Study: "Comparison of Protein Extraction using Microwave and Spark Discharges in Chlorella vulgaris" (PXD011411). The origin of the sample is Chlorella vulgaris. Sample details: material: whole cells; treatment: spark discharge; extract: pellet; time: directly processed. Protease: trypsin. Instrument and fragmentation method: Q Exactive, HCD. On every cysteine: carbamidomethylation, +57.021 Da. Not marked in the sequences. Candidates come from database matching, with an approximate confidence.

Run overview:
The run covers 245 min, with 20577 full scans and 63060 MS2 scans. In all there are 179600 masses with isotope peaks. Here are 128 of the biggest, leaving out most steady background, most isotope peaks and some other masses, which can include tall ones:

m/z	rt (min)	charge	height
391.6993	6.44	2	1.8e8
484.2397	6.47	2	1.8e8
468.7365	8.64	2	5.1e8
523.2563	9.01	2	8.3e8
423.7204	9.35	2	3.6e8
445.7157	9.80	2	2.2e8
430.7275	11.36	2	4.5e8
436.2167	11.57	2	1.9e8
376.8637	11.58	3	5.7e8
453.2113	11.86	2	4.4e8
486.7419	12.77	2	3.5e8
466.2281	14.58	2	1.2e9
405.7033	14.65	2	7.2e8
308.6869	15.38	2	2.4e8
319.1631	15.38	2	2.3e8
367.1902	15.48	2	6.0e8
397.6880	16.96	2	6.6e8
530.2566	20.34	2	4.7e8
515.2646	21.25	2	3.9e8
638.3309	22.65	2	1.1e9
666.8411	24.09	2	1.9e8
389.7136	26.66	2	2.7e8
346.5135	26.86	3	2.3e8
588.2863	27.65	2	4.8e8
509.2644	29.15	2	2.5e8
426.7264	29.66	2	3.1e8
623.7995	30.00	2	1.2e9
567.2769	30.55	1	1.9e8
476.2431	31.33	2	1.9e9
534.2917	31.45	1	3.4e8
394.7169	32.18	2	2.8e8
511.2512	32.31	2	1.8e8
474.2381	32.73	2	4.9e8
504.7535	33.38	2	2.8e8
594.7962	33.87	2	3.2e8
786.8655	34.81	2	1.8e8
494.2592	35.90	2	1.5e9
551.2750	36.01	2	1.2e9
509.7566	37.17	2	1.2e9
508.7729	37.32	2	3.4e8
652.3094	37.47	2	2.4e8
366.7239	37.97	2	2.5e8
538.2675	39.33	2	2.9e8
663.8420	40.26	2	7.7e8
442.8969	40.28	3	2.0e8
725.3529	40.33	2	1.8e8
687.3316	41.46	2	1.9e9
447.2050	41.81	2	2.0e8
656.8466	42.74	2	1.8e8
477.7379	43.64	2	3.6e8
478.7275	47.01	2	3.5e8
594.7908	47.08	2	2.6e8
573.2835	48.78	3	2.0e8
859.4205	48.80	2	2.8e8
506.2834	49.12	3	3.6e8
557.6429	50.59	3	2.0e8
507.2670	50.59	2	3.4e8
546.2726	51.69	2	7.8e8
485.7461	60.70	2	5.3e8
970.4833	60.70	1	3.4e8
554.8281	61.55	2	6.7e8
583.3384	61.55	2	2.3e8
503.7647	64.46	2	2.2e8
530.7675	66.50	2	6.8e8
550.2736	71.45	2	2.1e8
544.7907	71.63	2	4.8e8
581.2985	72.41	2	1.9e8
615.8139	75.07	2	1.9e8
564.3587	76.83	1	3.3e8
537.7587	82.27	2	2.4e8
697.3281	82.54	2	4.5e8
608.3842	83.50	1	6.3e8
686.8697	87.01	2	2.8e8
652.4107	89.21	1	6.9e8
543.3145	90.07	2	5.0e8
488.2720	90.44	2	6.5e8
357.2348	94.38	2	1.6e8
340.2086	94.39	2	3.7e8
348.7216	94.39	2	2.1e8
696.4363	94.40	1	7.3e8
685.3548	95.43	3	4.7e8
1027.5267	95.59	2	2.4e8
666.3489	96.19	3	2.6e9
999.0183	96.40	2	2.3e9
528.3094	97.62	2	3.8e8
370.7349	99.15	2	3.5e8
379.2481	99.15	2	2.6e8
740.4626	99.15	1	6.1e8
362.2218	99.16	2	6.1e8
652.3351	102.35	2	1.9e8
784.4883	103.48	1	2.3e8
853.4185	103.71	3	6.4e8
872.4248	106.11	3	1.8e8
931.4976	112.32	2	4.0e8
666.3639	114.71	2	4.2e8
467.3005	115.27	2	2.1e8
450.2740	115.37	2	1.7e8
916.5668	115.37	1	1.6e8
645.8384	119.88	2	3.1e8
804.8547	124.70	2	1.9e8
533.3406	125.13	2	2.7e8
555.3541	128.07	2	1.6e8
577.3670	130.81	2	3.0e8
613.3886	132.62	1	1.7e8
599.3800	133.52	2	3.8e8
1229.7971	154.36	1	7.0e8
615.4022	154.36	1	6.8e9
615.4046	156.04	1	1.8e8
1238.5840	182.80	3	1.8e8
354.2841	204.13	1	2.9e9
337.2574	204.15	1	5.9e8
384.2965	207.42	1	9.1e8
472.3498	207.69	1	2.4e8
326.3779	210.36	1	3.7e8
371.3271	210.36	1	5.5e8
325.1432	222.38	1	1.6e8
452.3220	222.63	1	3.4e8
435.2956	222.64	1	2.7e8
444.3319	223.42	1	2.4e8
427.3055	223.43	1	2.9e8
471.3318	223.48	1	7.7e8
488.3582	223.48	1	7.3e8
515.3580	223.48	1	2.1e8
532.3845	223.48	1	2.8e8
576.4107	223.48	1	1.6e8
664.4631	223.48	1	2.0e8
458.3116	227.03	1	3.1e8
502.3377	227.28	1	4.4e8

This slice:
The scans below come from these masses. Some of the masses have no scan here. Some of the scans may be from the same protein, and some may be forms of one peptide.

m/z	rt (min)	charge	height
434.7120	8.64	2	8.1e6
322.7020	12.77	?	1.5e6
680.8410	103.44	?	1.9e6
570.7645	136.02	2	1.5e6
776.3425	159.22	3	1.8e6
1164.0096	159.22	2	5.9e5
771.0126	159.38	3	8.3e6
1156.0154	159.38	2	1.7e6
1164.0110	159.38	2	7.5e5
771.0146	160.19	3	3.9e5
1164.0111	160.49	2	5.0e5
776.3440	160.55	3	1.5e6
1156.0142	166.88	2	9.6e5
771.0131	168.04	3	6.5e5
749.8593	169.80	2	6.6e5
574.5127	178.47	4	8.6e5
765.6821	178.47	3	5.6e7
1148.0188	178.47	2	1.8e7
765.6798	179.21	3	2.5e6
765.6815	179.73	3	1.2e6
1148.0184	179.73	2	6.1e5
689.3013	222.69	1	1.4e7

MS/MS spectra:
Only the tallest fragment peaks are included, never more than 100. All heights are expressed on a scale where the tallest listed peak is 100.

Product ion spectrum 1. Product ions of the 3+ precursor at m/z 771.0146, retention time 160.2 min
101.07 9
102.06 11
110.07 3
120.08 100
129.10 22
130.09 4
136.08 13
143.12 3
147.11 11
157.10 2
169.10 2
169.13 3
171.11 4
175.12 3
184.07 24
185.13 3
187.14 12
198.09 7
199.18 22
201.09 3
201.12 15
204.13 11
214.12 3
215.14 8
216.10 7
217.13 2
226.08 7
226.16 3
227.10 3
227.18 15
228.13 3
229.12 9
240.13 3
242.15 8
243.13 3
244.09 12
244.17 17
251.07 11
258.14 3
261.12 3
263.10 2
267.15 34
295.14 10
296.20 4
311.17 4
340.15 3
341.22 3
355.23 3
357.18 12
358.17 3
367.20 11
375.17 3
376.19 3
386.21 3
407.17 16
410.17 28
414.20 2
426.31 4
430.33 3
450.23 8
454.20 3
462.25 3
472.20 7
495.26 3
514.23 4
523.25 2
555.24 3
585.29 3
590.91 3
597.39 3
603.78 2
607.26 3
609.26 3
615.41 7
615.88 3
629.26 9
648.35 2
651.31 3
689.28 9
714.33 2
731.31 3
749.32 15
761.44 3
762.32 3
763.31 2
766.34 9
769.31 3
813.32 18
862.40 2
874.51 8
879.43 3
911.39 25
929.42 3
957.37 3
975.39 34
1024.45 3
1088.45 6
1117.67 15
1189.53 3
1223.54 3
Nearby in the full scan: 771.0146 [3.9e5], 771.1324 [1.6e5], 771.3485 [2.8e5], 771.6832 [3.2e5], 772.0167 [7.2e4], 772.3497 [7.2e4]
Shortlist:
1. FFDLQDLENTIGSW(ox)DM(ox)YGK [70%]
2. other [30%]
Protein: Uncharacterized protein (D9Q98_005915, A0A9D4Z115), if the peptide is right
Annotation: 101.07 (Imm-Q) | 102.06 (Imm-E) | 120.08 (Imm-F) | 129.10 (y1-18) | 130.09 (y1-17) | 136.08 (Imm-Y) | 143.12 (int(IG-28)) | 147.11 (y1) | 171.11 (int(IG)) | 187.14 (int(TI-28)) | 198.09 (int(NT-18)) | 201.12 (int(DL-28)) | 204.13 (y2) | 215.14 (int(TI)) | 216.10 (int(NT)) | 229.12 (int(DL)) | 240.13 (int(IGS-18)) | 242.15 (int(LQ)) | 243.13 (int(LE)) | 244.09 (int(QD)) | 258.14 (int(IGS)) | 263.10 (int(FD)) | 267.15 (a2) | 295.14 (b2) | 357.18 (int(DLQ)) | 367.20 (y3) | 376.19 (int(FDL)) | 407.17 (y6-18(2+)) | 410.17 (b3) | 450.23 (y4-64) | 472.20 (int(DLQD)) | 495.26 (a4) | 514.23 (y4) | 523.25 (b4) | 629.26 (y5) | 651.31 (b5) | 749.32 (b6-17) | 766.34 (b6) | 813.32 (y6-18) | 862.40 (b7-17) | 879.43 (b7) | 911.39 (y8-64) | 957.37 (y8-18) | 975.39 (y8) | 1189.53 (y10)

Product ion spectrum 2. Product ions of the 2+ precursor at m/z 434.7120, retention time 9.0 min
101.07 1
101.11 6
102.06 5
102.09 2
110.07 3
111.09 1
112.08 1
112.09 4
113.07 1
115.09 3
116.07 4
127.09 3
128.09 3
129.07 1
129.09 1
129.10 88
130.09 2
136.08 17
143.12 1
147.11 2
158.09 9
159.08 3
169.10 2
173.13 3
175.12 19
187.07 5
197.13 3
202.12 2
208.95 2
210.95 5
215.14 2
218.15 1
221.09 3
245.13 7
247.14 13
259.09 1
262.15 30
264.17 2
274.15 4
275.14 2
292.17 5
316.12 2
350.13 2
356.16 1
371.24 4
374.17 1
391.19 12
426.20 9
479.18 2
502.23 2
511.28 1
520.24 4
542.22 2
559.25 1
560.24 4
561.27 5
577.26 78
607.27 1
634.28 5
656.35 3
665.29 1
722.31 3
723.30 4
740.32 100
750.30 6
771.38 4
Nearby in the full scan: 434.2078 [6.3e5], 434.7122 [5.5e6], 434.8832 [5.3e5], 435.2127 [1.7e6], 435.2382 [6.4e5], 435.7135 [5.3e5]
Shortlist:
1. KYGEESR [99%]
Protein: Uncharacterized protein (D9Q98_005915, A0A9D4Z115)
Annotation: 101.11 (a1) | 102.06 (Imm-E) | 112.09 (Imm-R-17) | 136.08 (Imm-Y) | 158.09 (y1-17) | 159.08 (int(GE-28)) | 175.12 (y1) | 187.07 (int(GE)) | 221.09 (int(YG)) | 245.13 (y2-17) | 259.09 (int(EE)) | 262.15 (y2) | 264.17 (a2) | 274.15 (b2-18) | 275.14 (b2-17) | 292.17 (b2) | 316.12 (int(GEE)) | 350.13 (int(YGE)) | 374.17 (y3-17) | 391.19 (y3) | 426.20 (p-17(2+)) | 479.18 (int(YGEE)) | 502.23 (y4-18) | 520.24 (y4) | 559.25 (y5-18) | 560.24 (y5-17) | 577.26 (y5) | 607.27 (b5) | 722.31 (y6-18) | 723.30 (y6-17) | 740.32 (y6)

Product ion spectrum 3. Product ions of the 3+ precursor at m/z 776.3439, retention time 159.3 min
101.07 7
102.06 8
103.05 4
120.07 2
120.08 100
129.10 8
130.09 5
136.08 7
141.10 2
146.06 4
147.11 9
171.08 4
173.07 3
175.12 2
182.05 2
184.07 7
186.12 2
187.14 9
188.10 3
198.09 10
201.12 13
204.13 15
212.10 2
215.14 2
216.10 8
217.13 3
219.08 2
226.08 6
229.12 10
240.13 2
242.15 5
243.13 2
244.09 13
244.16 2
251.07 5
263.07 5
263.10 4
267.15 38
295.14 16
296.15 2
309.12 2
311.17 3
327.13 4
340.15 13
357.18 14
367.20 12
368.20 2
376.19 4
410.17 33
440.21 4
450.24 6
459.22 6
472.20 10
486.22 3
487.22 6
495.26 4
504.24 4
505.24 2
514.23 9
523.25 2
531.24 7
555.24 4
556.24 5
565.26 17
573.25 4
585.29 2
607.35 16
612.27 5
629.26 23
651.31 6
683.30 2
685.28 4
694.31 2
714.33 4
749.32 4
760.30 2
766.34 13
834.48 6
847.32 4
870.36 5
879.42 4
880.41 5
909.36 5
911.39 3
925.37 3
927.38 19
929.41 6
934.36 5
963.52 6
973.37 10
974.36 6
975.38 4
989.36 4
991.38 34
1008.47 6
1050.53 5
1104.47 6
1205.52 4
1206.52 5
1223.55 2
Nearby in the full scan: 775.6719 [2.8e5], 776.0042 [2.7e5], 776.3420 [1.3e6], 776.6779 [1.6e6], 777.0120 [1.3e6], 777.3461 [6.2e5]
Shortlist:
1. FFDLQDLENTIGSW(diox)DM(ox)YGK [90%]
Protein: Uncharacterized protein (D9Q98_005915, A0A9D4Z115)
Annotation: 101.07 (Imm-Q) | 102.06 (Imm-E) | 120.08 (Imm-F) | 129.10 (y1-18) | 130.09 (y1-17) | 136.08 (Imm-Y) | 147.11 (y1) | 186.12 (y2-18) | 187.14 (int(TI-28)) | 188.10 (int(NT-28)) | 198.09 (int(NT-18)) | 201.12 (int(DL-28)) | 204.13 (y2) | 215.14 (int(TI)) | 216.10 (int(NT)) | 229.12 (int(DL)) | 242.15 (int(LQ)) | 243.13 (int(LE)) | 244.09 (int(QD)) | 263.07 (int(DM(ox))) | 263.10 (int(FD)) | 267.15 (a2) | 295.14 (b2) | 357.18 (int(DLQ)) | 367.20 (y3) | 376.19 (int(FDL)) | 410.17 (b3) | 450.24 (y4-64) | 472.20 (int(DLQD)) | 486.22 (int(QDLE)) | 495.26 (a4) | 504.24 (int(FDLQ)) | 505.24 (b4-18) | 514.23 (y4) | 523.25 (b4) | 565.26 (y5-64) | 629.26 (y5) | 651.31 (b5) | 749.32 (b6-17) | 766.34 (b6) | 847.32 (y6) | 870.36 (y7-64) | 879.42 (b7) | 927.38 (y8-64) | 934.36 (y7) | 973.37 (y8-18) | 974.36 (y8-17) | 991.38 (y8) | 1008.47 (b8) | 1104.47 (y9) | 1205.52 (y10) | 1206.52 (b10-17) | 1223.55 (b10)

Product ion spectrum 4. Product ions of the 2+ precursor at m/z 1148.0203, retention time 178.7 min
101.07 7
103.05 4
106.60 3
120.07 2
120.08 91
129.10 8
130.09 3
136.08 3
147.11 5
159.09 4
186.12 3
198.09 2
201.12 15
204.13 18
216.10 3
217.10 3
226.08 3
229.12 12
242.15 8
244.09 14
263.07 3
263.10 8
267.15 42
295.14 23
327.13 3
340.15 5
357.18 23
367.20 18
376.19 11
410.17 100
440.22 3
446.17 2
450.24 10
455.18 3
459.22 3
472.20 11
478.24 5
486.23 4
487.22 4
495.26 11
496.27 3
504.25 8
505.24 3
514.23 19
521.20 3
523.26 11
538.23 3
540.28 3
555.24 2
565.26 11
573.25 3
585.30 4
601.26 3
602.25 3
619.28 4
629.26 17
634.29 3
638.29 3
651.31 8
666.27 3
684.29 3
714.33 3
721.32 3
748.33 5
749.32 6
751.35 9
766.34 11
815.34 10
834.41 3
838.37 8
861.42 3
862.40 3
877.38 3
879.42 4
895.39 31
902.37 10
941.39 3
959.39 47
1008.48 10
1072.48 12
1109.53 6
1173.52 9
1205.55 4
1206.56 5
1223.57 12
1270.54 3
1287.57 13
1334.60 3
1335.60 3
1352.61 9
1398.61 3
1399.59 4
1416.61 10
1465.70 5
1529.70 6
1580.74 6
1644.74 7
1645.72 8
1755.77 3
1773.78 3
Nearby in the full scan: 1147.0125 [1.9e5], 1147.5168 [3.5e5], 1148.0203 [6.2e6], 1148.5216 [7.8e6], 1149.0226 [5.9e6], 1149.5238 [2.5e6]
Relative to scan 3, the neutral mass is about 31.98 Da lighter. Shared peaks include scan 3's b7, b8, b10, y1, y2, y3, y4 and y5. Shifted by that mass: that scan's y6 to 815.34, y7 to 902.37, y8 to 959.39, y9 to 1072.48, y10 to 1173.52.
Shortlist:
1. FFDLQDLENTIGSWDM(ox)YGK [99%]
Protein: Uncharacterized protein (D9Q98_005915, A0A9D4Z115)
Annotation: 101.07 (Imm-Q) | 120.08 (Imm-F) | 129.10 (y1-18) | 130.09 (y1-17) | 136.08 (Imm-Y) | 147.11 (y1) | 159.09 (Imm-W) | 186.12 (y2-18) | 198.09 (int(NT-18)) | 201.12 (int(DL-28)) | 204.13 (y2) | 216.10 (int(NT)) | 229.12 (int(DL)) | 242.15 (int(LQ)) | 244.09 (int(QD)) | 263.07 (int(DM(ox))) | 263.10 (int(FD)) | 267.15 (a2) | 295.14 (b2) | 357.18 (int(DLQ)) | 367.20 (y3) | 376.19 (int(FDL)) | 410.17 (b3) | 446.17 (int(GSWD)) | 450.24 (y4-64) | 472.20 (int(DLQD)) | 495.26 (a4) | 504.25 (int(FDLQ)) | 505.24 (b4-18) | 514.23 (y4) | 523.26 (b4) | 565.26 (y5-64) | 629.26 (y5) | 634.29 (b5-17) | 651.31 (b5) | 748.33 (b6-18) | 749.32 (b6-17) | 751.35 (y6-64) | 766.34 (b6) | 815.34 (y6) | 838.37 (y7-64) | 861.42 (b7-18) | 862.40 (b7-17) | 879.42 (b7) | 895.39 (y8-64) | 902.37 (y7) | 941.39 (y8-18) | 959.39 (y8) | 1008.48 (b8) | 1072.48 (y9) | 1109.53 (y10-64) | 1173.52 (y10) | 1205.55 (b10-18) | 1223.57 (b10) | 1270.54 (y11-17) | 1287.57 (y11) | 1352.61 (y12-64) | 1398.61 (y12-18) | 1399.59 (y12-17) | 1416.61 (y12) | 1465.70 (y13-64) | 1529.70 (y13) | 1644.74 (y14) | 1755.77 (y15-17)

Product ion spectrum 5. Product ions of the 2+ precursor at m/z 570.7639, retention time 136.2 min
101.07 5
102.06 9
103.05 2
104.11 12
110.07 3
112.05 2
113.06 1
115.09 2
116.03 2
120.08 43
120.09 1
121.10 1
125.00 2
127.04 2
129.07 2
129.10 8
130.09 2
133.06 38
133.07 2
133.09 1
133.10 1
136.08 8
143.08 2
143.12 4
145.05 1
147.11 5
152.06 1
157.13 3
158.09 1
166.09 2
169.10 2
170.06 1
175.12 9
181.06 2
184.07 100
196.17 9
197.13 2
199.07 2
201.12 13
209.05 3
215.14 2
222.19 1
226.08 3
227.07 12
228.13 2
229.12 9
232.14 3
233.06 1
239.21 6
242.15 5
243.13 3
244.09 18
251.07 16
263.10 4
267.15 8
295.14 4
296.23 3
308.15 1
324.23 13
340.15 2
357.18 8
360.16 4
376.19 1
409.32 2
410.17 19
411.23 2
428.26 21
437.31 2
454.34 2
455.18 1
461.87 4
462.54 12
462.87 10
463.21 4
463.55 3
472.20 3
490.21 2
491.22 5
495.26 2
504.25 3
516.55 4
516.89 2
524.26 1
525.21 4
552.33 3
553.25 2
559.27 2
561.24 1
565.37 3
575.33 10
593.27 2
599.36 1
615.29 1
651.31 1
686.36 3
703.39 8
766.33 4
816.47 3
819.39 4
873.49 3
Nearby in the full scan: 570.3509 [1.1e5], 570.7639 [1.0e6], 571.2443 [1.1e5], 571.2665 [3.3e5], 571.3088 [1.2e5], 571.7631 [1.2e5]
Compared with scan 4, the neutral mass is about 1154.51 Da lighter. The peaks in common include scan 4's b2, b3, b5 and b6. Moved by the same mass: scan 4's y11 to 133.06 (y1 here), y14 to 490.21 (y4 here).
Shortlist:
1. FFDLQDLEN [95%]
Protein: Uncharacterized protein (D9Q98_005915, A0A9D4Z115)
Annotation: 101.07 (Imm-Q) | 102.06 (Imm-E) | 116.03 (y1-17) | 120.08 (Imm-F) | 133.06 (y1) | 244.09 (y2-18) | 267.15 (a2) | 295.14 (b2) | 357.18 (y3-18) | 376.19 (int(FDL)) | 410.17 (b3) | 472.20 (y4-18) | 490.21 (y4) | 504.25 (int(FDLQ)) | 651.31 (b5) | 766.33 (b6)

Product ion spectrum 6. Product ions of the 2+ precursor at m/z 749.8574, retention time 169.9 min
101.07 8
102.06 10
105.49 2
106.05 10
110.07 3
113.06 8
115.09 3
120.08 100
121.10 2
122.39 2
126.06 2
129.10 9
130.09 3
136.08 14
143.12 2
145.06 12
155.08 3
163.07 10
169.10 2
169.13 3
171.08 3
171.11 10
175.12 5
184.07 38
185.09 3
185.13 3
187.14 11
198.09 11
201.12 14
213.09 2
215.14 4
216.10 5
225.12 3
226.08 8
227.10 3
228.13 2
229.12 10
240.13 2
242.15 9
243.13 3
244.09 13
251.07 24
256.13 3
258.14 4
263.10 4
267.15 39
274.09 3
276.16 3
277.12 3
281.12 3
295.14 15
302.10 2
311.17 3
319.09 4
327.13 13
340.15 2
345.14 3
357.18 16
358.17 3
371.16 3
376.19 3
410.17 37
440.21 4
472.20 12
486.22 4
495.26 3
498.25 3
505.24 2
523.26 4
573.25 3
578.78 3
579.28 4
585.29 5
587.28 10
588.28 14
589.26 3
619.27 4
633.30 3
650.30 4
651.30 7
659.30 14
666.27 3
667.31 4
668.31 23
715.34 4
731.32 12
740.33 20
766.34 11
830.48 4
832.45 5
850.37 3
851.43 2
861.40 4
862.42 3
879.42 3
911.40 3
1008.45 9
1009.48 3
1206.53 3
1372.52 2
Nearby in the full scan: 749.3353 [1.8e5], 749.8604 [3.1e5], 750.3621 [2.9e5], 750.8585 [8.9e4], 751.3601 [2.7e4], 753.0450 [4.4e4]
Compared with scan 5, the neutral mass is about 358.19 Da heavier. The peaks in common include scan 5's b2, b3, b5 and b6.
Shortlist:
1. FFDLQDLENTIGS [99%]
Protein: Uncharacterized protein (D9Q98_005915, A0A9D4Z115)
Annotation: 101.07 (Imm-Q) | 102.06 (Imm-E) | 106.05 (y1) | 120.08 (Imm-F) | 145.06 (y2-18) | 163.07 (y2) | 258.14 (y3-18) | 267.15 (a2) | 276.16 (y3) | 295.14 (b2) | 327.13 (int(ENT-18)) | 345.14 (int(ENT)) | 357.18 (int(DLQ)) | 376.19 (int(FDL)) | 410.17 (b3) | 472.20 (int(DLQD)) | 486.22 (int(QDLE)) | 495.26 (a4) | 505.24 (b4-18) | 523.26 (b4) | 633.30 (b5-18) | 651.30 (b5) | 766.34 (b6) | 851.43 (a7) | 862.42 (b7-17) | 879.42 (b7) | 1008.45 (b8) | 1206.53 (b10-17)

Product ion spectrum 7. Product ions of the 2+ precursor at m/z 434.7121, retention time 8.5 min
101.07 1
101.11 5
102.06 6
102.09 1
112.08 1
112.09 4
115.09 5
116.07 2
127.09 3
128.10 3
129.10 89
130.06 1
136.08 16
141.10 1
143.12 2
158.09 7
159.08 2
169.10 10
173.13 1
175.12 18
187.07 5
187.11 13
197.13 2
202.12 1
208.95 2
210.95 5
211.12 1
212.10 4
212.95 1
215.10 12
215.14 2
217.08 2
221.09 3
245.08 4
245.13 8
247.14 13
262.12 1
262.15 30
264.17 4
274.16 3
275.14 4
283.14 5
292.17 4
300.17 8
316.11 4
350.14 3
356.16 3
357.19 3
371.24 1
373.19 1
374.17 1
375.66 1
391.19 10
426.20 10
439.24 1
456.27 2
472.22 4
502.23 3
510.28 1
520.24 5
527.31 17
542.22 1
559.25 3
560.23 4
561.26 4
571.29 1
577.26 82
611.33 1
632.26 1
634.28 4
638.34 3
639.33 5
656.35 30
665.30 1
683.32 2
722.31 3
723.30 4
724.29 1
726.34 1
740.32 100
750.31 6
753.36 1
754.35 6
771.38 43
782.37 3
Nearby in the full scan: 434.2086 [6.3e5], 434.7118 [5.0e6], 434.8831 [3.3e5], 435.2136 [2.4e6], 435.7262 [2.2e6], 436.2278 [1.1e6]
The same precursor as scan 2. The peaks in common include scan 2's b2, y1, y2, y3, y4, y5 and y6.
Shortlist:
1. KYGEESR [99%]
Protein: Uncharacterized protein (D9Q98_005915, A0A9D4Z115)
Annotation: 101.11 (a1) | 102.06 (Imm-E) | 112.09 (Imm-R-17) | 136.08 (Imm-Y) | 158.09 (y1-17) | 159.08 (int(GE-28)) | 175.12 (y1) | 187.07 (int(GE)) | 217.08 (int(ES)) | 221.09 (int(YG)) | 245.13 (y2-17) | 262.15 (y2) | 264.17 (a2) | 274.16 (b2-18) | 275.14 (b2-17) | 292.17 (b2) | 316.11 (int(GEE)) | 350.14 (int(YGE)) | 373.19 (y3-18) | 374.17 (y3-17) | 391.19 (y3) | 426.20 (p-17(2+)) | 502.23 (y4-18) | 520.24 (y4) | 559.25 (y5-18) | 560.23 (y5-17) | 577.26 (y5) | 722.31 (y6-18) | 723.30 (y6-17) | 740.32 (y6)

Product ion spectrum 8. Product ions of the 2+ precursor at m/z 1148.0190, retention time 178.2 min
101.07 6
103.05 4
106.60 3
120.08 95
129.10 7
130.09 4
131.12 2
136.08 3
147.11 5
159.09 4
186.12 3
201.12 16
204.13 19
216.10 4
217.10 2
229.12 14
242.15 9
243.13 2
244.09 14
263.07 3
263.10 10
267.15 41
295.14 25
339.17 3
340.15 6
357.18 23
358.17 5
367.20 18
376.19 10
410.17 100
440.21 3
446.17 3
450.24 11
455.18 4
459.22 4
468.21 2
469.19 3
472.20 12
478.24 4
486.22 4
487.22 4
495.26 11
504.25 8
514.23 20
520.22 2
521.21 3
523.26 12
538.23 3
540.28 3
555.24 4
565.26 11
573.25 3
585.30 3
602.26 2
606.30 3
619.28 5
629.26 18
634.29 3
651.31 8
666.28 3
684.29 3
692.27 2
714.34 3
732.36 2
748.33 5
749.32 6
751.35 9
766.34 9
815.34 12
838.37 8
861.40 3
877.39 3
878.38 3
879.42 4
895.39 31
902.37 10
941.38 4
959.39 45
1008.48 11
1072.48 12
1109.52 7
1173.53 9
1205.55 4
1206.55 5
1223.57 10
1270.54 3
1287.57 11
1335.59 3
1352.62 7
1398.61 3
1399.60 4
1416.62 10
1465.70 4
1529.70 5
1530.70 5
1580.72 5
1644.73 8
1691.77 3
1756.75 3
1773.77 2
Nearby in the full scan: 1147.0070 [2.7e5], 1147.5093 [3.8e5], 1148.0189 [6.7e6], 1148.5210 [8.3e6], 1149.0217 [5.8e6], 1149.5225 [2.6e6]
Same precursor as scan 4. Recurring here: that scan's y7, y8, y9, y10, y11, y12, y13 and y14.
Shortlist:
1. FFDLQDLENTIGSWDM(ox)YGK [99%]
Protein: Uncharacterized protein (D9Q98_005915, A0A9D4Z115)
Annotation: 101.07 (Imm-Q) | 120.08 (Imm-F) | 129.10 (y1-18) | 130.09 (y1-17) | 136.08 (Imm-Y) | 147.11 (y1) | 159.09 (Imm-W) | 186.12 (y2-18) | 201.12 (int(DL-28)) | 204.13 (y2) | 216.10 (int(NT)) | 229.12 (int(DL)) | 242.15 (int(LQ)) | 243.13 (int(LE)) | 244.09 (int(QD)) | 263.07 (int(DM(ox))) | 263.10 (int(FD)) | 267.15 (a2) | 295.14 (b2) | 357.18 (int(DLQ)) | 367.20 (y3) | 376.19 (int(FDL)) | 410.17 (b3) | 446.17 (int(GSWD)) | 450.24 (y4-64) | 472.20 (int(DLQD)) | 495.26 (a4) | 504.25 (int(FDLQ)) | 514.23 (y4) | 523.26 (b4) | 565.26 (y5-64) | 629.26 (y5) | 634.29 (b5-17) | 651.31 (b5) | 748.33 (b6-18) | 749.32 (b6-17) | 751.35 (y6-64) | 766.34 (b6) | 815.34 (y6) | 838.37 (y7-64) | 878.38 (y15-17(2+)) | 879.42 (b7) | 895.39 (y8-64) | 902.37 (y7) | 941.38 (y8-18) | 959.39 (y8) | 1008.48 (b8) | 1072.48 (y9) | 1109.52 (y10-64) | 1173.53 (y10) | 1205.55 (b10-18) | 1206.55 (b10-18 M+1) | 1223.57 (b10) | 1270.54 (y11-17) | 1287.57 (y11) | 1352.62 (y12-64) | 1398.61 (y12-18) | 1399.60 (y12-18 M+1) | 1416.62 (y12) | 1465.70 (y13-64) | 1529.70 (y13) | 1530.70 (y13 M+1) | 1580.72 (y14-64) | 1644.73 (y14)

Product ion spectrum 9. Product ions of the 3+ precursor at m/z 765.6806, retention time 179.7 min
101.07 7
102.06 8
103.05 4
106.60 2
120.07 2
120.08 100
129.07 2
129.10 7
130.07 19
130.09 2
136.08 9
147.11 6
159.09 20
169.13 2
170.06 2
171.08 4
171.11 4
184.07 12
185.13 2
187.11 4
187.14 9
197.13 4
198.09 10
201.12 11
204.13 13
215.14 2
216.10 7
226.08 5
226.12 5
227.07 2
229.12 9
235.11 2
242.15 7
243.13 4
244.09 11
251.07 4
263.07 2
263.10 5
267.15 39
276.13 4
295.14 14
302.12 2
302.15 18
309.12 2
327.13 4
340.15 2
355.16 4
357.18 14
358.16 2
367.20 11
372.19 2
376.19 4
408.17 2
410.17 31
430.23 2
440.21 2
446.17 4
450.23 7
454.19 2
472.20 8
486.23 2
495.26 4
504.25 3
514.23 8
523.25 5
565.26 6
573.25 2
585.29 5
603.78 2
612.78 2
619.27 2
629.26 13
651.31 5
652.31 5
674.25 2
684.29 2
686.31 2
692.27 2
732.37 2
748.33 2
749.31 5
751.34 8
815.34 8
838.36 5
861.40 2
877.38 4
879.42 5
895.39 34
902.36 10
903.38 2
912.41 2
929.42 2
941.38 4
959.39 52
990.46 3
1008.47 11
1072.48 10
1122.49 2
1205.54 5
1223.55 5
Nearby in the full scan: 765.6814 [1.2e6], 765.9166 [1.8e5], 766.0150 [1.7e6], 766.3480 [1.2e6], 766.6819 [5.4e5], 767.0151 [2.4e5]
Same neutral mass as scan 8, in a different charge state, but 2 min later. The peaks in common include scan 8's y2, y3, y4, y5, y6, y7, y8 and y9.
Shortlist:
1. FFDLQDLENTIGSWDM(ox)YGK [99%]
Protein: Uncharacterized protein (D9Q98_005915, A0A9D4Z115)
Annotation: 101.07 (Imm-Q) | 102.06 (Imm-E) | 120.08 (Imm-F) | 129.10 (y1-18) | 130.09 (y1-17) | 136.08 (Imm-Y) | 147.11 (y1) | 159.09 (Imm-W) | 171.11 (int(IG)) | 187.11 (y2-17) | 187.14 (int(TI-28)) | 197.13 (int(TI-18)) | 198.09 (int(NT-18)) | 201.12 (int(DL-28)) | 204.13 (y2) | 215.14 (int(TI)) | 216.10 (int(NT)) | 229.12 (int(DL)) | 235.11 (int(FD-28)) | 242.15 (int(LQ)) | 243.13 (int(LE)) | 244.09 (int(QD)) | 263.07 (int(DM(ox))) | 263.10 (int(FD)) | 267.15 (a2) | 295.14 (b2) | 357.18 (int(DLQ)) | 367.20 (y3) | 376.19 (int(FDL)) | 408.17 (y6(2+)) | 410.17 (b3) | 446.17 (int(GSWD)) | 450.23 (y4-64) | 472.20 (int(DLQD)) | 495.26 (a4) | 504.25 (int(FDLQ)) | 514.23 (y4) | 523.25 (b4) | 565.26 (y5-64) | 629.26 (y5) | 651.31 (b5) | 748.33 (b6-18) | 749.31 (b6-17) | 751.34 (y6-64) | 815.34 (y6) | 861.40 (b7-18) | 879.42 (b7) | 895.39 (y8-64) | 902.36 (y7) | 941.38 (y8-18) | 959.39 (y8) | 990.46 (b8-18) | 1008.47 (b8) | 1072.48 (y9) | 1122.49 (b9) | 1205.54 (b10-18) | 1223.55 (b10)

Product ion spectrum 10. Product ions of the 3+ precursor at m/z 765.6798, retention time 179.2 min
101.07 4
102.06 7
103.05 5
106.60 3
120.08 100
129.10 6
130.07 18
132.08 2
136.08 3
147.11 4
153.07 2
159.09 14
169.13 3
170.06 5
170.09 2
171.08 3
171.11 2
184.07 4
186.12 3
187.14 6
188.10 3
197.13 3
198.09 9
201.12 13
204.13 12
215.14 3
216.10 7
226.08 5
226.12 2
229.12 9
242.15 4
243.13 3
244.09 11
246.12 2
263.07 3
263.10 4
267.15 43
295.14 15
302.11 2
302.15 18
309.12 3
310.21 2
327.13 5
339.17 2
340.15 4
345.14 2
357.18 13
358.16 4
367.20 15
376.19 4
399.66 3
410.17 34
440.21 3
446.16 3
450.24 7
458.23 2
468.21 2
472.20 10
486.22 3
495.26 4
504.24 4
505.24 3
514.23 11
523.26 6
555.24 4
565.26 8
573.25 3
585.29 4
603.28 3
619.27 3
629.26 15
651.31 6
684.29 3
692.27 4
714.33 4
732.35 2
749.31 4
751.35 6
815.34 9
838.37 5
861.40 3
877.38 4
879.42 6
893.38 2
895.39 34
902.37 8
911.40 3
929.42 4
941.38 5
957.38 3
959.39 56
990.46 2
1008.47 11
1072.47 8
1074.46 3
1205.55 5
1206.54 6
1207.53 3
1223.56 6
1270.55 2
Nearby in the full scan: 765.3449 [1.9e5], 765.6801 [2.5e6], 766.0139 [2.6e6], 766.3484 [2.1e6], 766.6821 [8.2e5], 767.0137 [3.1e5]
Same precursor as scan 9. The peaks in common include scan 9's y2, y3, y4, y5, y6, y7, y8 and y9.
Shortlist:
1. FFDLQDLENTIGSWDM(ox)YGK [99%]
Protein: Uncharacterized protein (D9Q98_005915, A0A9D4Z115)
Annotation: 101.07 (Imm-Q) | 102.06 (Imm-E) | 120.08 (Imm-F) | 129.10 (y1-18) | 136.08 (Imm-Y) | 147.11 (y1) | 159.09 (Imm-W) | 171.11 (int(IG)) | 186.12 (y2-18) | 187.14 (int(TI-28)) | 188.10 (int(NT-28)) | 197.13 (int(TI-18)) | 198.09 (int(NT-18)) | 201.12 (int(DL-28)) | 204.13 (y2) | 215.14 (int(TI)) | 216.10 (int(NT)) | 229.12 (int(DL)) | 242.15 (int(LQ)) | 243.13 (int(LE)) | 244.09 (int(QD)) | 263.07 (int(DM(ox))) | 263.10 (int(FD)) | 267.15 (a2) | 295.14 (b2) | 302.11 (int(WD)) | 327.13 (int(ENT-18)) | 340.15 (int(DLE-18)) | 345.14 (int(ENT)) | 357.18 (int(DLQ)) | 358.16 (int(DLE)) | 367.20 (y3) | 376.19 (int(FDL)) | 399.66 (y6-17(2+)) | 410.17 (b3) | 446.16 (int(GSWD)) | 450.24 (y4-64) | 458.23 (int(LENT)) | 472.20 (int(DLQD)) | 486.22 (int(QDLE)) | 495.26 (a4) | 504.24 (int(FDLQ)) | 505.24 (b4-18) | 514.23 (y4) | 523.26 (b4) | 565.26 (y5-64) | 629.26 (y5) | 651.31 (b5) | 749.31 (b6-17) | 815.34 (y6) | 838.37 (y7-64) | 879.42 (b7) | 895.39 (y8-64) | 902.37 (y7) | 941.38 (y8-18) | 959.39 (y8) | 990.46 (b8-18) | 1008.47 (b8) | 1072.47 (y9) | 1205.55 (b10-18) | 1206.54 (b10-17) | 1223.56 (b10) | 1270.55 (y11-17)

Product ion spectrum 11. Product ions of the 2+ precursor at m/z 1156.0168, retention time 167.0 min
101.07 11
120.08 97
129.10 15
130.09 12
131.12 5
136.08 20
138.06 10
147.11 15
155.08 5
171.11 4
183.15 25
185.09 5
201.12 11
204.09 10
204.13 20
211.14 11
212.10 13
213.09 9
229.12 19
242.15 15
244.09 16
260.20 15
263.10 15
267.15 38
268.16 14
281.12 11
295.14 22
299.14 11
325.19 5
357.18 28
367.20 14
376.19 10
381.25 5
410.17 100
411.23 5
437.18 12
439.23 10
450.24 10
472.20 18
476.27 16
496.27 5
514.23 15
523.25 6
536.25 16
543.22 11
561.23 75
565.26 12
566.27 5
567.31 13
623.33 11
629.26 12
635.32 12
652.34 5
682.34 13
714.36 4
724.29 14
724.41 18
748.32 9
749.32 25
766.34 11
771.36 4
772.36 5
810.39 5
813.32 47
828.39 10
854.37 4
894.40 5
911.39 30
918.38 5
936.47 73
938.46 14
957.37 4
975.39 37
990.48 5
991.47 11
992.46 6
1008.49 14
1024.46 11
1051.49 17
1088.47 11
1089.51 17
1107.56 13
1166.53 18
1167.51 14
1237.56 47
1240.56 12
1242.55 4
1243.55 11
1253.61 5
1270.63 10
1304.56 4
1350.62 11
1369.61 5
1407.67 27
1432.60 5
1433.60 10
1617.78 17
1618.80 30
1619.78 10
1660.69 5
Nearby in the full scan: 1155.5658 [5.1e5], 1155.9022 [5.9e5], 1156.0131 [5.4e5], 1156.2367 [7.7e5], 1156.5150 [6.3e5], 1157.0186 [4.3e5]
Relative to scan 4, the neutral mass is about 15.99 Da heavier. Shared peaks include scan 4's b3, b4, b6, y1, y2, y3, y4 and y5. Moved by the same mass: that scan's y7 to 918.38, y8 to 975.39, y9 to 1088.47, y12 to 1432.60.
Shortlist:
1. FFDLQDLENTIGSW(ox)DM(ox)YGK [75%]
2. other [25%]
Protein: Uncharacterized protein (D9Q98_005915, A0A9D4Z115), if the peptide is right
Annotation: 101.07 (Imm-Q) | 120.08 (Imm-F) | 129.10 (y1-18) | 130.09 (y1-17) | 136.08 (Imm-Y) | 147.11 (y1) | 204.13 (y2) | 267.15 (a2) | 295.14 (b2) | 357.18 (int(DLQ)) | 367.20 (y3) | 376.19 (int(FDL)) | 410.17 (b3) | 450.24 (y4-64) | 472.20 (int(DLQD)) | 514.23 (y4) | 523.25 (b4) | 565.26 (y5-64) | 629.26 (y5) | 748.32 (b6-18) | 749.32 (b6-17) | 766.34 (b6) | 813.32 (y6-18) | 854.37 (y7-64) | 911.39 (y8-64) | 918.38 (y7) | 957.37 (y8-18) | 975.39 (y8) | 1088.47 (y9) | 1432.60 (y12)

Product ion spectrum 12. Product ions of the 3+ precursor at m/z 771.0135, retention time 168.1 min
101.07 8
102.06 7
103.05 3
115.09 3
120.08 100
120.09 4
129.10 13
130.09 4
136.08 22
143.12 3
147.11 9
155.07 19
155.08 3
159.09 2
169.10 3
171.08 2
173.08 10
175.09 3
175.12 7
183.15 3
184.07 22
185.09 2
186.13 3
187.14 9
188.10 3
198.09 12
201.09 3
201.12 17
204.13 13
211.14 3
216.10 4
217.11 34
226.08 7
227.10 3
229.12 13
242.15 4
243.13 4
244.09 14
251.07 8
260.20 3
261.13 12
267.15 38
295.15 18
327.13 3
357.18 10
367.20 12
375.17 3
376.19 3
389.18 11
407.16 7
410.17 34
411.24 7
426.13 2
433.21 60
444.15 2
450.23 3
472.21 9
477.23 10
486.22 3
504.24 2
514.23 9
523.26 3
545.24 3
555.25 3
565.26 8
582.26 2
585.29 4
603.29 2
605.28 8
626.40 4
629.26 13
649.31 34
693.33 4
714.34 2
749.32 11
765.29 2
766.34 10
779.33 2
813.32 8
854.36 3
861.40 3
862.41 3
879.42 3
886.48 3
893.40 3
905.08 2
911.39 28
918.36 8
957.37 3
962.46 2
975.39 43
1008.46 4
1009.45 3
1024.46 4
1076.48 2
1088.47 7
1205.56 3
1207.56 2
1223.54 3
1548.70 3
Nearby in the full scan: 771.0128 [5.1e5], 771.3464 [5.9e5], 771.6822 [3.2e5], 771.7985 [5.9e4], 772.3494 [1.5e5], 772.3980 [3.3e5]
Against scan 4, this peptide measures about 15.99 Da heavier. The peaks in common include that scan's b6, b7, b8, y1, y2, y3, y4 and y5. Shifted by that mass: scan 4's y7 to 918.36, y8 to 975.39, y9 to 1088.47.
Shortlist:
1. FFDLQDLENTIGSW(ox)DM(ox)YGK [75%]
2. other [25%]
Protein: Uncharacterized protein (D9Q98_005915, A0A9D4Z115), if the peptide is right
Annotation: 101.07 (Imm-Q) | 102.06 (Imm-E) | 120.08 (Imm-F) | 129.10 (y1-18) | 130.09 (y1-17) | 136.08 (Imm-Y) | 147.11 (y1) | 159.09 (Imm-W) | 186.13 (y2-18) | 188.10 (int(NT-28)) | 198.09 (int(NT-18)) | 201.12 (int(DL-28)) | 204.13 (y2) | 216.10 (int(NT)) | 229.12 (int(DL)) | 242.15 (int(LQ)) | 243.13 (int(LE)) | 244.09 (int(QD)) | 267.15 (a2) | 295.15 (b2) | 357.18 (int(DLQ)) | 367.20 (y3) | 376.19 (int(FDL)) | 407.16 (y6-18(2+)) | 410.17 (b3) | 426.13 (int(DM(ox)Y)) | 450.23 (y4-64) | 472.21 (int(DLQD)) | 486.22 (int(QDLE)) | 514.23 (y4) | 523.26 (b4) | 565.26 (y5-64) | 629.26 (y5) | 749.32 (b6-17) | 766.34 (b6) | 813.32 (y6-18) | 854.36 (y7-64) | 861.40 (b7-18) | 862.41 (b7-17) | 879.42 (b7) | 911.39 (y8-64) | 918.36 (y7) | 957.37 (y8-18) | 975.39 (y8) | 1008.46 (b8) | 1088.47 (y9) | 1205.56 (b10-18) | 1223.54 (b10)

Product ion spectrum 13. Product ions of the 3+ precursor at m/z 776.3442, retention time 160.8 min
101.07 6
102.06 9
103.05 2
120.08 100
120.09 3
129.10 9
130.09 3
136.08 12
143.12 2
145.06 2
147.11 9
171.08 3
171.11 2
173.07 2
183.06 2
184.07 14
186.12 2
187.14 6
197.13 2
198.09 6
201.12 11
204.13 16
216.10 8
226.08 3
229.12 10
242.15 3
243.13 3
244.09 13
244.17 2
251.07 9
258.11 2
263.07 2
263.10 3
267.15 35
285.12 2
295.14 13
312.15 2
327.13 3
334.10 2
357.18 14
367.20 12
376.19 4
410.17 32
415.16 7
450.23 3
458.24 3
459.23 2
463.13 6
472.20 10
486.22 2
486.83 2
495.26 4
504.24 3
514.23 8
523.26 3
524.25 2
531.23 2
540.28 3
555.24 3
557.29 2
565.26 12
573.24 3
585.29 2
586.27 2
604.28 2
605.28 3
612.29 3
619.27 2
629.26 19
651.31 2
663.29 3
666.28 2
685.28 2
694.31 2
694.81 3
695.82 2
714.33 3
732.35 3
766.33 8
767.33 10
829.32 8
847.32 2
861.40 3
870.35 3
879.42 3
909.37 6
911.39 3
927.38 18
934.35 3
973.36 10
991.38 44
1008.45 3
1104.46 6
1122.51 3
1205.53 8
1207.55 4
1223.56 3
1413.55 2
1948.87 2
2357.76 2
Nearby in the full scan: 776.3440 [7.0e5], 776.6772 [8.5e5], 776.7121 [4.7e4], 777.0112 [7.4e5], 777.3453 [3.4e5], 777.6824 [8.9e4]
Same precursor as scan 3, but 2 min later. Shared peaks include that scan's y3, y4, y5, y6, y7, y8, y9 and y10.
Shortlist:
1. FFDLQDLENTIGSW(diox)DM(ox)YGK [90%]
Protein: Uncharacterized protein (D9Q98_005915, A0A9D4Z115)
Annotation: 101.07 (Imm-Q) | 102.06 (Imm-E) | 120.08 (Imm-F) | 129.10 (y1-18) | 130.09 (y1-17) | 136.08 (Imm-Y) | 143.12 (int(IG-28)) | 145.06 (int(GS)) | 147.11 (y1) | 171.11 (int(IG)) | 186.12 (y2-18) | 198.09 (int(NT-18)) | 201.12 (int(DL-28)) | 204.13 (y2) | 216.10 (int(NT)) | 229.12 (int(DL)) | 242.15 (int(LQ)) | 243.13 (int(LE)) | 244.09 (int(QD)) | 263.07 (int(DM(ox))) | 263.10 (int(FD)) | 267.15 (a2) | 295.14 (b2) | 334.10 (int(W(diox)D)) | 357.18 (int(DLQ)) | 367.20 (y3) | 376.19 (int(FDL)) | 410.17 (b3) | 415.16 (y6-18(2+)) | 450.23 (y4-64) | 472.20 (int(DLQD)) | 486.22 (int(QDLE)) | 495.26 (a4) | 504.24 (int(FDLQ)) | 514.23 (y4) | 523.26 (b4) | 565.26 (y5-64) | 629.26 (y5) | 651.31 (b5) | 766.33 (b6) | 829.32 (y6-18) | 847.32 (y6) | 861.40 (b7-18) | 879.42 (b7) | 927.38 (y8-64) | 934.35 (y7) | 973.36 (y8-18) | 991.38 (y8) | 1008.45 (b8) | 1104.46 (y9) | 1122.51 (b9) | 1205.53 (y10) | 1223.56 (b10)

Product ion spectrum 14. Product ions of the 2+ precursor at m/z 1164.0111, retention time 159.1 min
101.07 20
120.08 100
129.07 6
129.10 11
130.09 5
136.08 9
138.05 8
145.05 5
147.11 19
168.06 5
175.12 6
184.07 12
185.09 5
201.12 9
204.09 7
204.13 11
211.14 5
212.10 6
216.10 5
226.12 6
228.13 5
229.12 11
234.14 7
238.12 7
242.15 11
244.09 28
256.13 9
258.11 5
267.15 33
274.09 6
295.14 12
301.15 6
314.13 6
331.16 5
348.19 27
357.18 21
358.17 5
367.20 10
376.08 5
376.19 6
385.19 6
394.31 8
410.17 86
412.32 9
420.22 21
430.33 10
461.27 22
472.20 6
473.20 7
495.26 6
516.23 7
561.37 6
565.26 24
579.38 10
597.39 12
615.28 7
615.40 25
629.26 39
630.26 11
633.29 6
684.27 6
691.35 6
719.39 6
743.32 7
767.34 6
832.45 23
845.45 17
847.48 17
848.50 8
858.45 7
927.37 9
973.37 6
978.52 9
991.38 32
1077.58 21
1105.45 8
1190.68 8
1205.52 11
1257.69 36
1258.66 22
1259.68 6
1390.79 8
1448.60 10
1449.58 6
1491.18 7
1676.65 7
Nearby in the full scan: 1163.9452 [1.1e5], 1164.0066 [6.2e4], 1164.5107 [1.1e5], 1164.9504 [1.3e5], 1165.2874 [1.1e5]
The same neutral mass as scan 3, in a different charge state and at about the same time. Recurring here: scan 3's b2, b3, y1, y2, y3, y5, y8 and y10.
Shortlist:
1. FFDLQDLENTIGSW(diox)DM(ox)YGK [85%]
2. other [15%]
Protein: Uncharacterized protein (D9Q98_005915, A0A9D4Z115)
Annotation: 101.07 (Imm-Q) | 120.08 (Imm-F) | 129.10 (y1-18) | 130.09 (y1-17) | 136.08 (Imm-Y) | 147.11 (y1) | 204.13 (y2) | 267.15 (a2) | 295.14 (b2) | 357.18 (int(DLQ)) | 367.20 (y3) | 376.19 (int(FDL)) | 410.17 (b3) | 472.20 (int(DLQD)) | 565.26 (y5-64) | 629.26 (y5) | 973.37 (y8-18) | 991.38 (y8) | 1205.52 (y10) | 1448.60 (y12)

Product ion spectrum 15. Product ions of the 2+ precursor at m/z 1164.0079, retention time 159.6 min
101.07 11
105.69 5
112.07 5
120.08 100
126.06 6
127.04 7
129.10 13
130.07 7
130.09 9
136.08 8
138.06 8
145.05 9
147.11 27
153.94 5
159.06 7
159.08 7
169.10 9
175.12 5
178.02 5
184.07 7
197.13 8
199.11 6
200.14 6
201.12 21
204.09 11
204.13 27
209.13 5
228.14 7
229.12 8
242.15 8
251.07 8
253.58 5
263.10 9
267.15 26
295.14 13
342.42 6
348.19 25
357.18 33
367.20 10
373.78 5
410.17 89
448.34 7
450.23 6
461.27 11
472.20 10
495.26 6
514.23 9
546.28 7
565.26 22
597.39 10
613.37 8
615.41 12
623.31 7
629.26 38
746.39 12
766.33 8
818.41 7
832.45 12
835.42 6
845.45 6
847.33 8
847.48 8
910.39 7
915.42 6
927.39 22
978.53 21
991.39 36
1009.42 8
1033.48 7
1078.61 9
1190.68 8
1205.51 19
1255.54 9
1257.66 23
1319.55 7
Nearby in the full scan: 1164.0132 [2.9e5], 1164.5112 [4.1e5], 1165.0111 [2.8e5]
The same precursor as scan 14. Shared peaks include that scan's b2, b3, y1, y2, y3, y5, y8 and y10.
Shortlist:
1. FFDLQDLENTIGSW(diox)DM(ox)YGK [90%]
Protein: Uncharacterized protein (D9Q98_005915, A0A9D4Z115)
Annotation: 101.07 (Imm-Q) | 120.08 (Imm-F) | 129.10 (y1-18) | 130.09 (y1-17) | 136.08 (Imm-Y) | 147.11 (y1) | 201.12 (int(DL-28)) | 204.13 (y2) | 229.12 (int(DL)) | 242.15 (int(LQ)) | 263.10 (int(FD)) | 267.15 (a2) | 295.14 (b2) | 357.18 (int(DLQ)) | 367.20 (y3) | 410.17 (b3) | 450.23 (y4-64) | 472.20 (int(DLQD)) | 514.23 (y4) | 565.26 (y5-64) | 629.26 (y5) | 766.33 (b6) | 847.33 (y6) | 927.39 (y8-64) | 991.39 (y8) | 1205.51 (y10) | 1319.55 (y11)

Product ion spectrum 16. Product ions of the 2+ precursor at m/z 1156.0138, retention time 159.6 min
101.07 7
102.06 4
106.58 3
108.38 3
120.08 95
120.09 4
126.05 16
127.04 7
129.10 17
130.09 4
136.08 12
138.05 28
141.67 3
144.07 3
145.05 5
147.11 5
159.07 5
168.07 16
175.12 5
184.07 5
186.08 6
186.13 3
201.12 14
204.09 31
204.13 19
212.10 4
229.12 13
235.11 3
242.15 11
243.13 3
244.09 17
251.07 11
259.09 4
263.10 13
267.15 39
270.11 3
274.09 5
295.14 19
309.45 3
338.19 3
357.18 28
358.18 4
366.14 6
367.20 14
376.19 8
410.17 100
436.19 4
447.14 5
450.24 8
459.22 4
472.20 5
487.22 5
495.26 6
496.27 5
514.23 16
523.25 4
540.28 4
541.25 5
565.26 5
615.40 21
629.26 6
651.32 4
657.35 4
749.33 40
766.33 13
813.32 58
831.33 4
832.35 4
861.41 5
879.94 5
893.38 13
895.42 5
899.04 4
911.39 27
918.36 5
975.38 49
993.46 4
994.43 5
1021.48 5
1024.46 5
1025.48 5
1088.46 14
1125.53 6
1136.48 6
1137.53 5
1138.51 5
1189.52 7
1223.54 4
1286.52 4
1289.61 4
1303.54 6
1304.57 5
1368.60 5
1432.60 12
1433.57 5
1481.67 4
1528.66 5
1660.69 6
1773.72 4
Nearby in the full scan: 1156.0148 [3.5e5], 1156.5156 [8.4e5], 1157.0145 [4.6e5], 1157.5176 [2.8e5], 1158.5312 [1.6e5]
Against scan 4, this peptide measures about 15.99 Da heavier. Recurring here: that scan's b4, b5, b6, y1, y2, y3, y4 and y5. Moved by the same mass: that scan's y6 to 831.33, y7 to 918.36, y8 to 975.38, y9 to 1088.46, y10 to 1189.52.
Shortlist:
1. FFDLQDLENTIGSW(ox)DM(ox)YGK [90%]
Protein: Uncharacterized protein (D9Q98_005915, A0A9D4Z115)
Annotation: 101.07 (Imm-Q) | 102.06 (Imm-E) | 120.08 (Imm-F) | 129.10 (y1-18) | 130.09 (y1-17) | 136.08 (Imm-Y) | 147.11 (y1) | 201.12 (int(DL-28)) | 204.13 (y2) | 229.12 (int(DL)) | 235.11 (int(FD-28)) | 242.15 (int(LQ)) | 243.13 (int(LE)) | 244.09 (int(QD)) | 263.10 (int(FD)) | 267.15 (a2) | 295.14 (b2) | 357.18 (int(DLQ)) | 367.20 (y3) | 376.19 (int(FDL)) | 410.17 (b3) | 450.24 (y4-64) | 472.20 (int(DLQD)) | 495.26 (a4) | 514.23 (y4) | 523.25 (b4) | 565.26 (y5-64) | 629.26 (y5) | 651.32 (b5) | 766.33 (b6) | 813.32 (y6-18) | 831.33 (y6) | 861.41 (b7-18) | 911.39 (y8-64) | 918.36 (y7) | 975.38 (y8) | 1088.46 (y9) | 1189.52 (y10) | 1223.54 (b10) | 1286.52 (y11-17) | 1303.54 (y11) | 1368.60 (y12-64) | 1432.60 (y12) | 1528.66 (y13-17) | 1660.69 (y14)

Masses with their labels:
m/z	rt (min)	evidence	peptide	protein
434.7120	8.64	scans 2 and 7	KYGEESR	Uncharacterized protein (A0A9D4Z115)
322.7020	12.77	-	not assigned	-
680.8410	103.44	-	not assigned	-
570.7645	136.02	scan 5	FFDLQDLEN	Uncharacterized protein (A0A9D4Z115)
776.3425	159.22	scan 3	FFDLQDLENTIGSW(diox)DM(ox)YGK	Uncharacterized protein (A0A9D4Z115)
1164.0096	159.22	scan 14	FFDLQDLENTIGSW(diox)DM(ox)YGK	Uncharacterized protein (A0A9D4Z115)
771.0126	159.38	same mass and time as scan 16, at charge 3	FFDLQDLENTIGSW(ox)DM(ox)YGK	Uncharacterized protein (A0A9D4Z115)
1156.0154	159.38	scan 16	FFDLQDLENTIGSW(ox)DM(ox)YGK	Uncharacterized protein (A0A9D4Z115)
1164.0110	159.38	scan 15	FFDLQDLENTIGSW(diox)DM(ox)YGK	Uncharacterized protein (A0A9D4Z115)
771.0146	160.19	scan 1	FFDLQDLENTIGSW(ox)DM(ox)YGK (uncertain)	Uncharacterized protein (A0A9D4Z115), if the peptide is right
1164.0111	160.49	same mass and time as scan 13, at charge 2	FFDLQDLENTIGSW(diox)DM(ox)YGK	Uncharacterized protein (A0A9D4Z115)
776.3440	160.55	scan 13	FFDLQDLENTIGSW(diox)DM(ox)YGK	Uncharacterized protein (A0A9D4Z115)
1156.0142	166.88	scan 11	FFDLQDLENTIGSW(ox)DM(ox)YGK (uncertain)	Uncharacterized protein (A0A9D4Z115), if the peptide is right
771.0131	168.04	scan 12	FFDLQDLENTIGSW(ox)DM(ox)YGK (uncertain)	Uncharacterized protein (A0A9D4Z115), if the peptide is right
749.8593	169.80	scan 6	FFDLQDLENTIGS	Uncharacterized protein (A0A9D4Z115)
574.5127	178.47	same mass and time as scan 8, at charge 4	FFDLQDLENTIGSWDM(ox)YGK	Uncharacterized protein (A0A9D4Z115)
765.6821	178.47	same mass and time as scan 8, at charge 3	FFDLQDLENTIGSWDM(ox)YGK	Uncharacterized protein (A0A9D4Z115)
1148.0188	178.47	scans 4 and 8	FFDLQDLENTIGSWDM(ox)YGK	Uncharacterized protein (A0A9D4Z115)
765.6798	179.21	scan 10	FFDLQDLENTIGSWDM(ox)YGK	Uncharacterized protein (A0A9D4Z115)
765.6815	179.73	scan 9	FFDLQDLENTIGSWDM(ox)YGK	Uncharacterized protein (A0A9D4Z115)
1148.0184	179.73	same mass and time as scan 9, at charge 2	FFDLQDLENTIGSWDM(ox)YGK	Uncharacterized protein (A0A9D4Z115)
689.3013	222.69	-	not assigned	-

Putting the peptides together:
- Scans 2, 3, 4, 5, 6, 7, 8, 9, 10, 13, 14, 15 and 16: 4 peptides of Uncharacterized protein (D9Q98_005915, A0A9D4Z115). These scans cover residues 35-60 of its 129 residues. Scans 1, 11 and 12 may belong here too.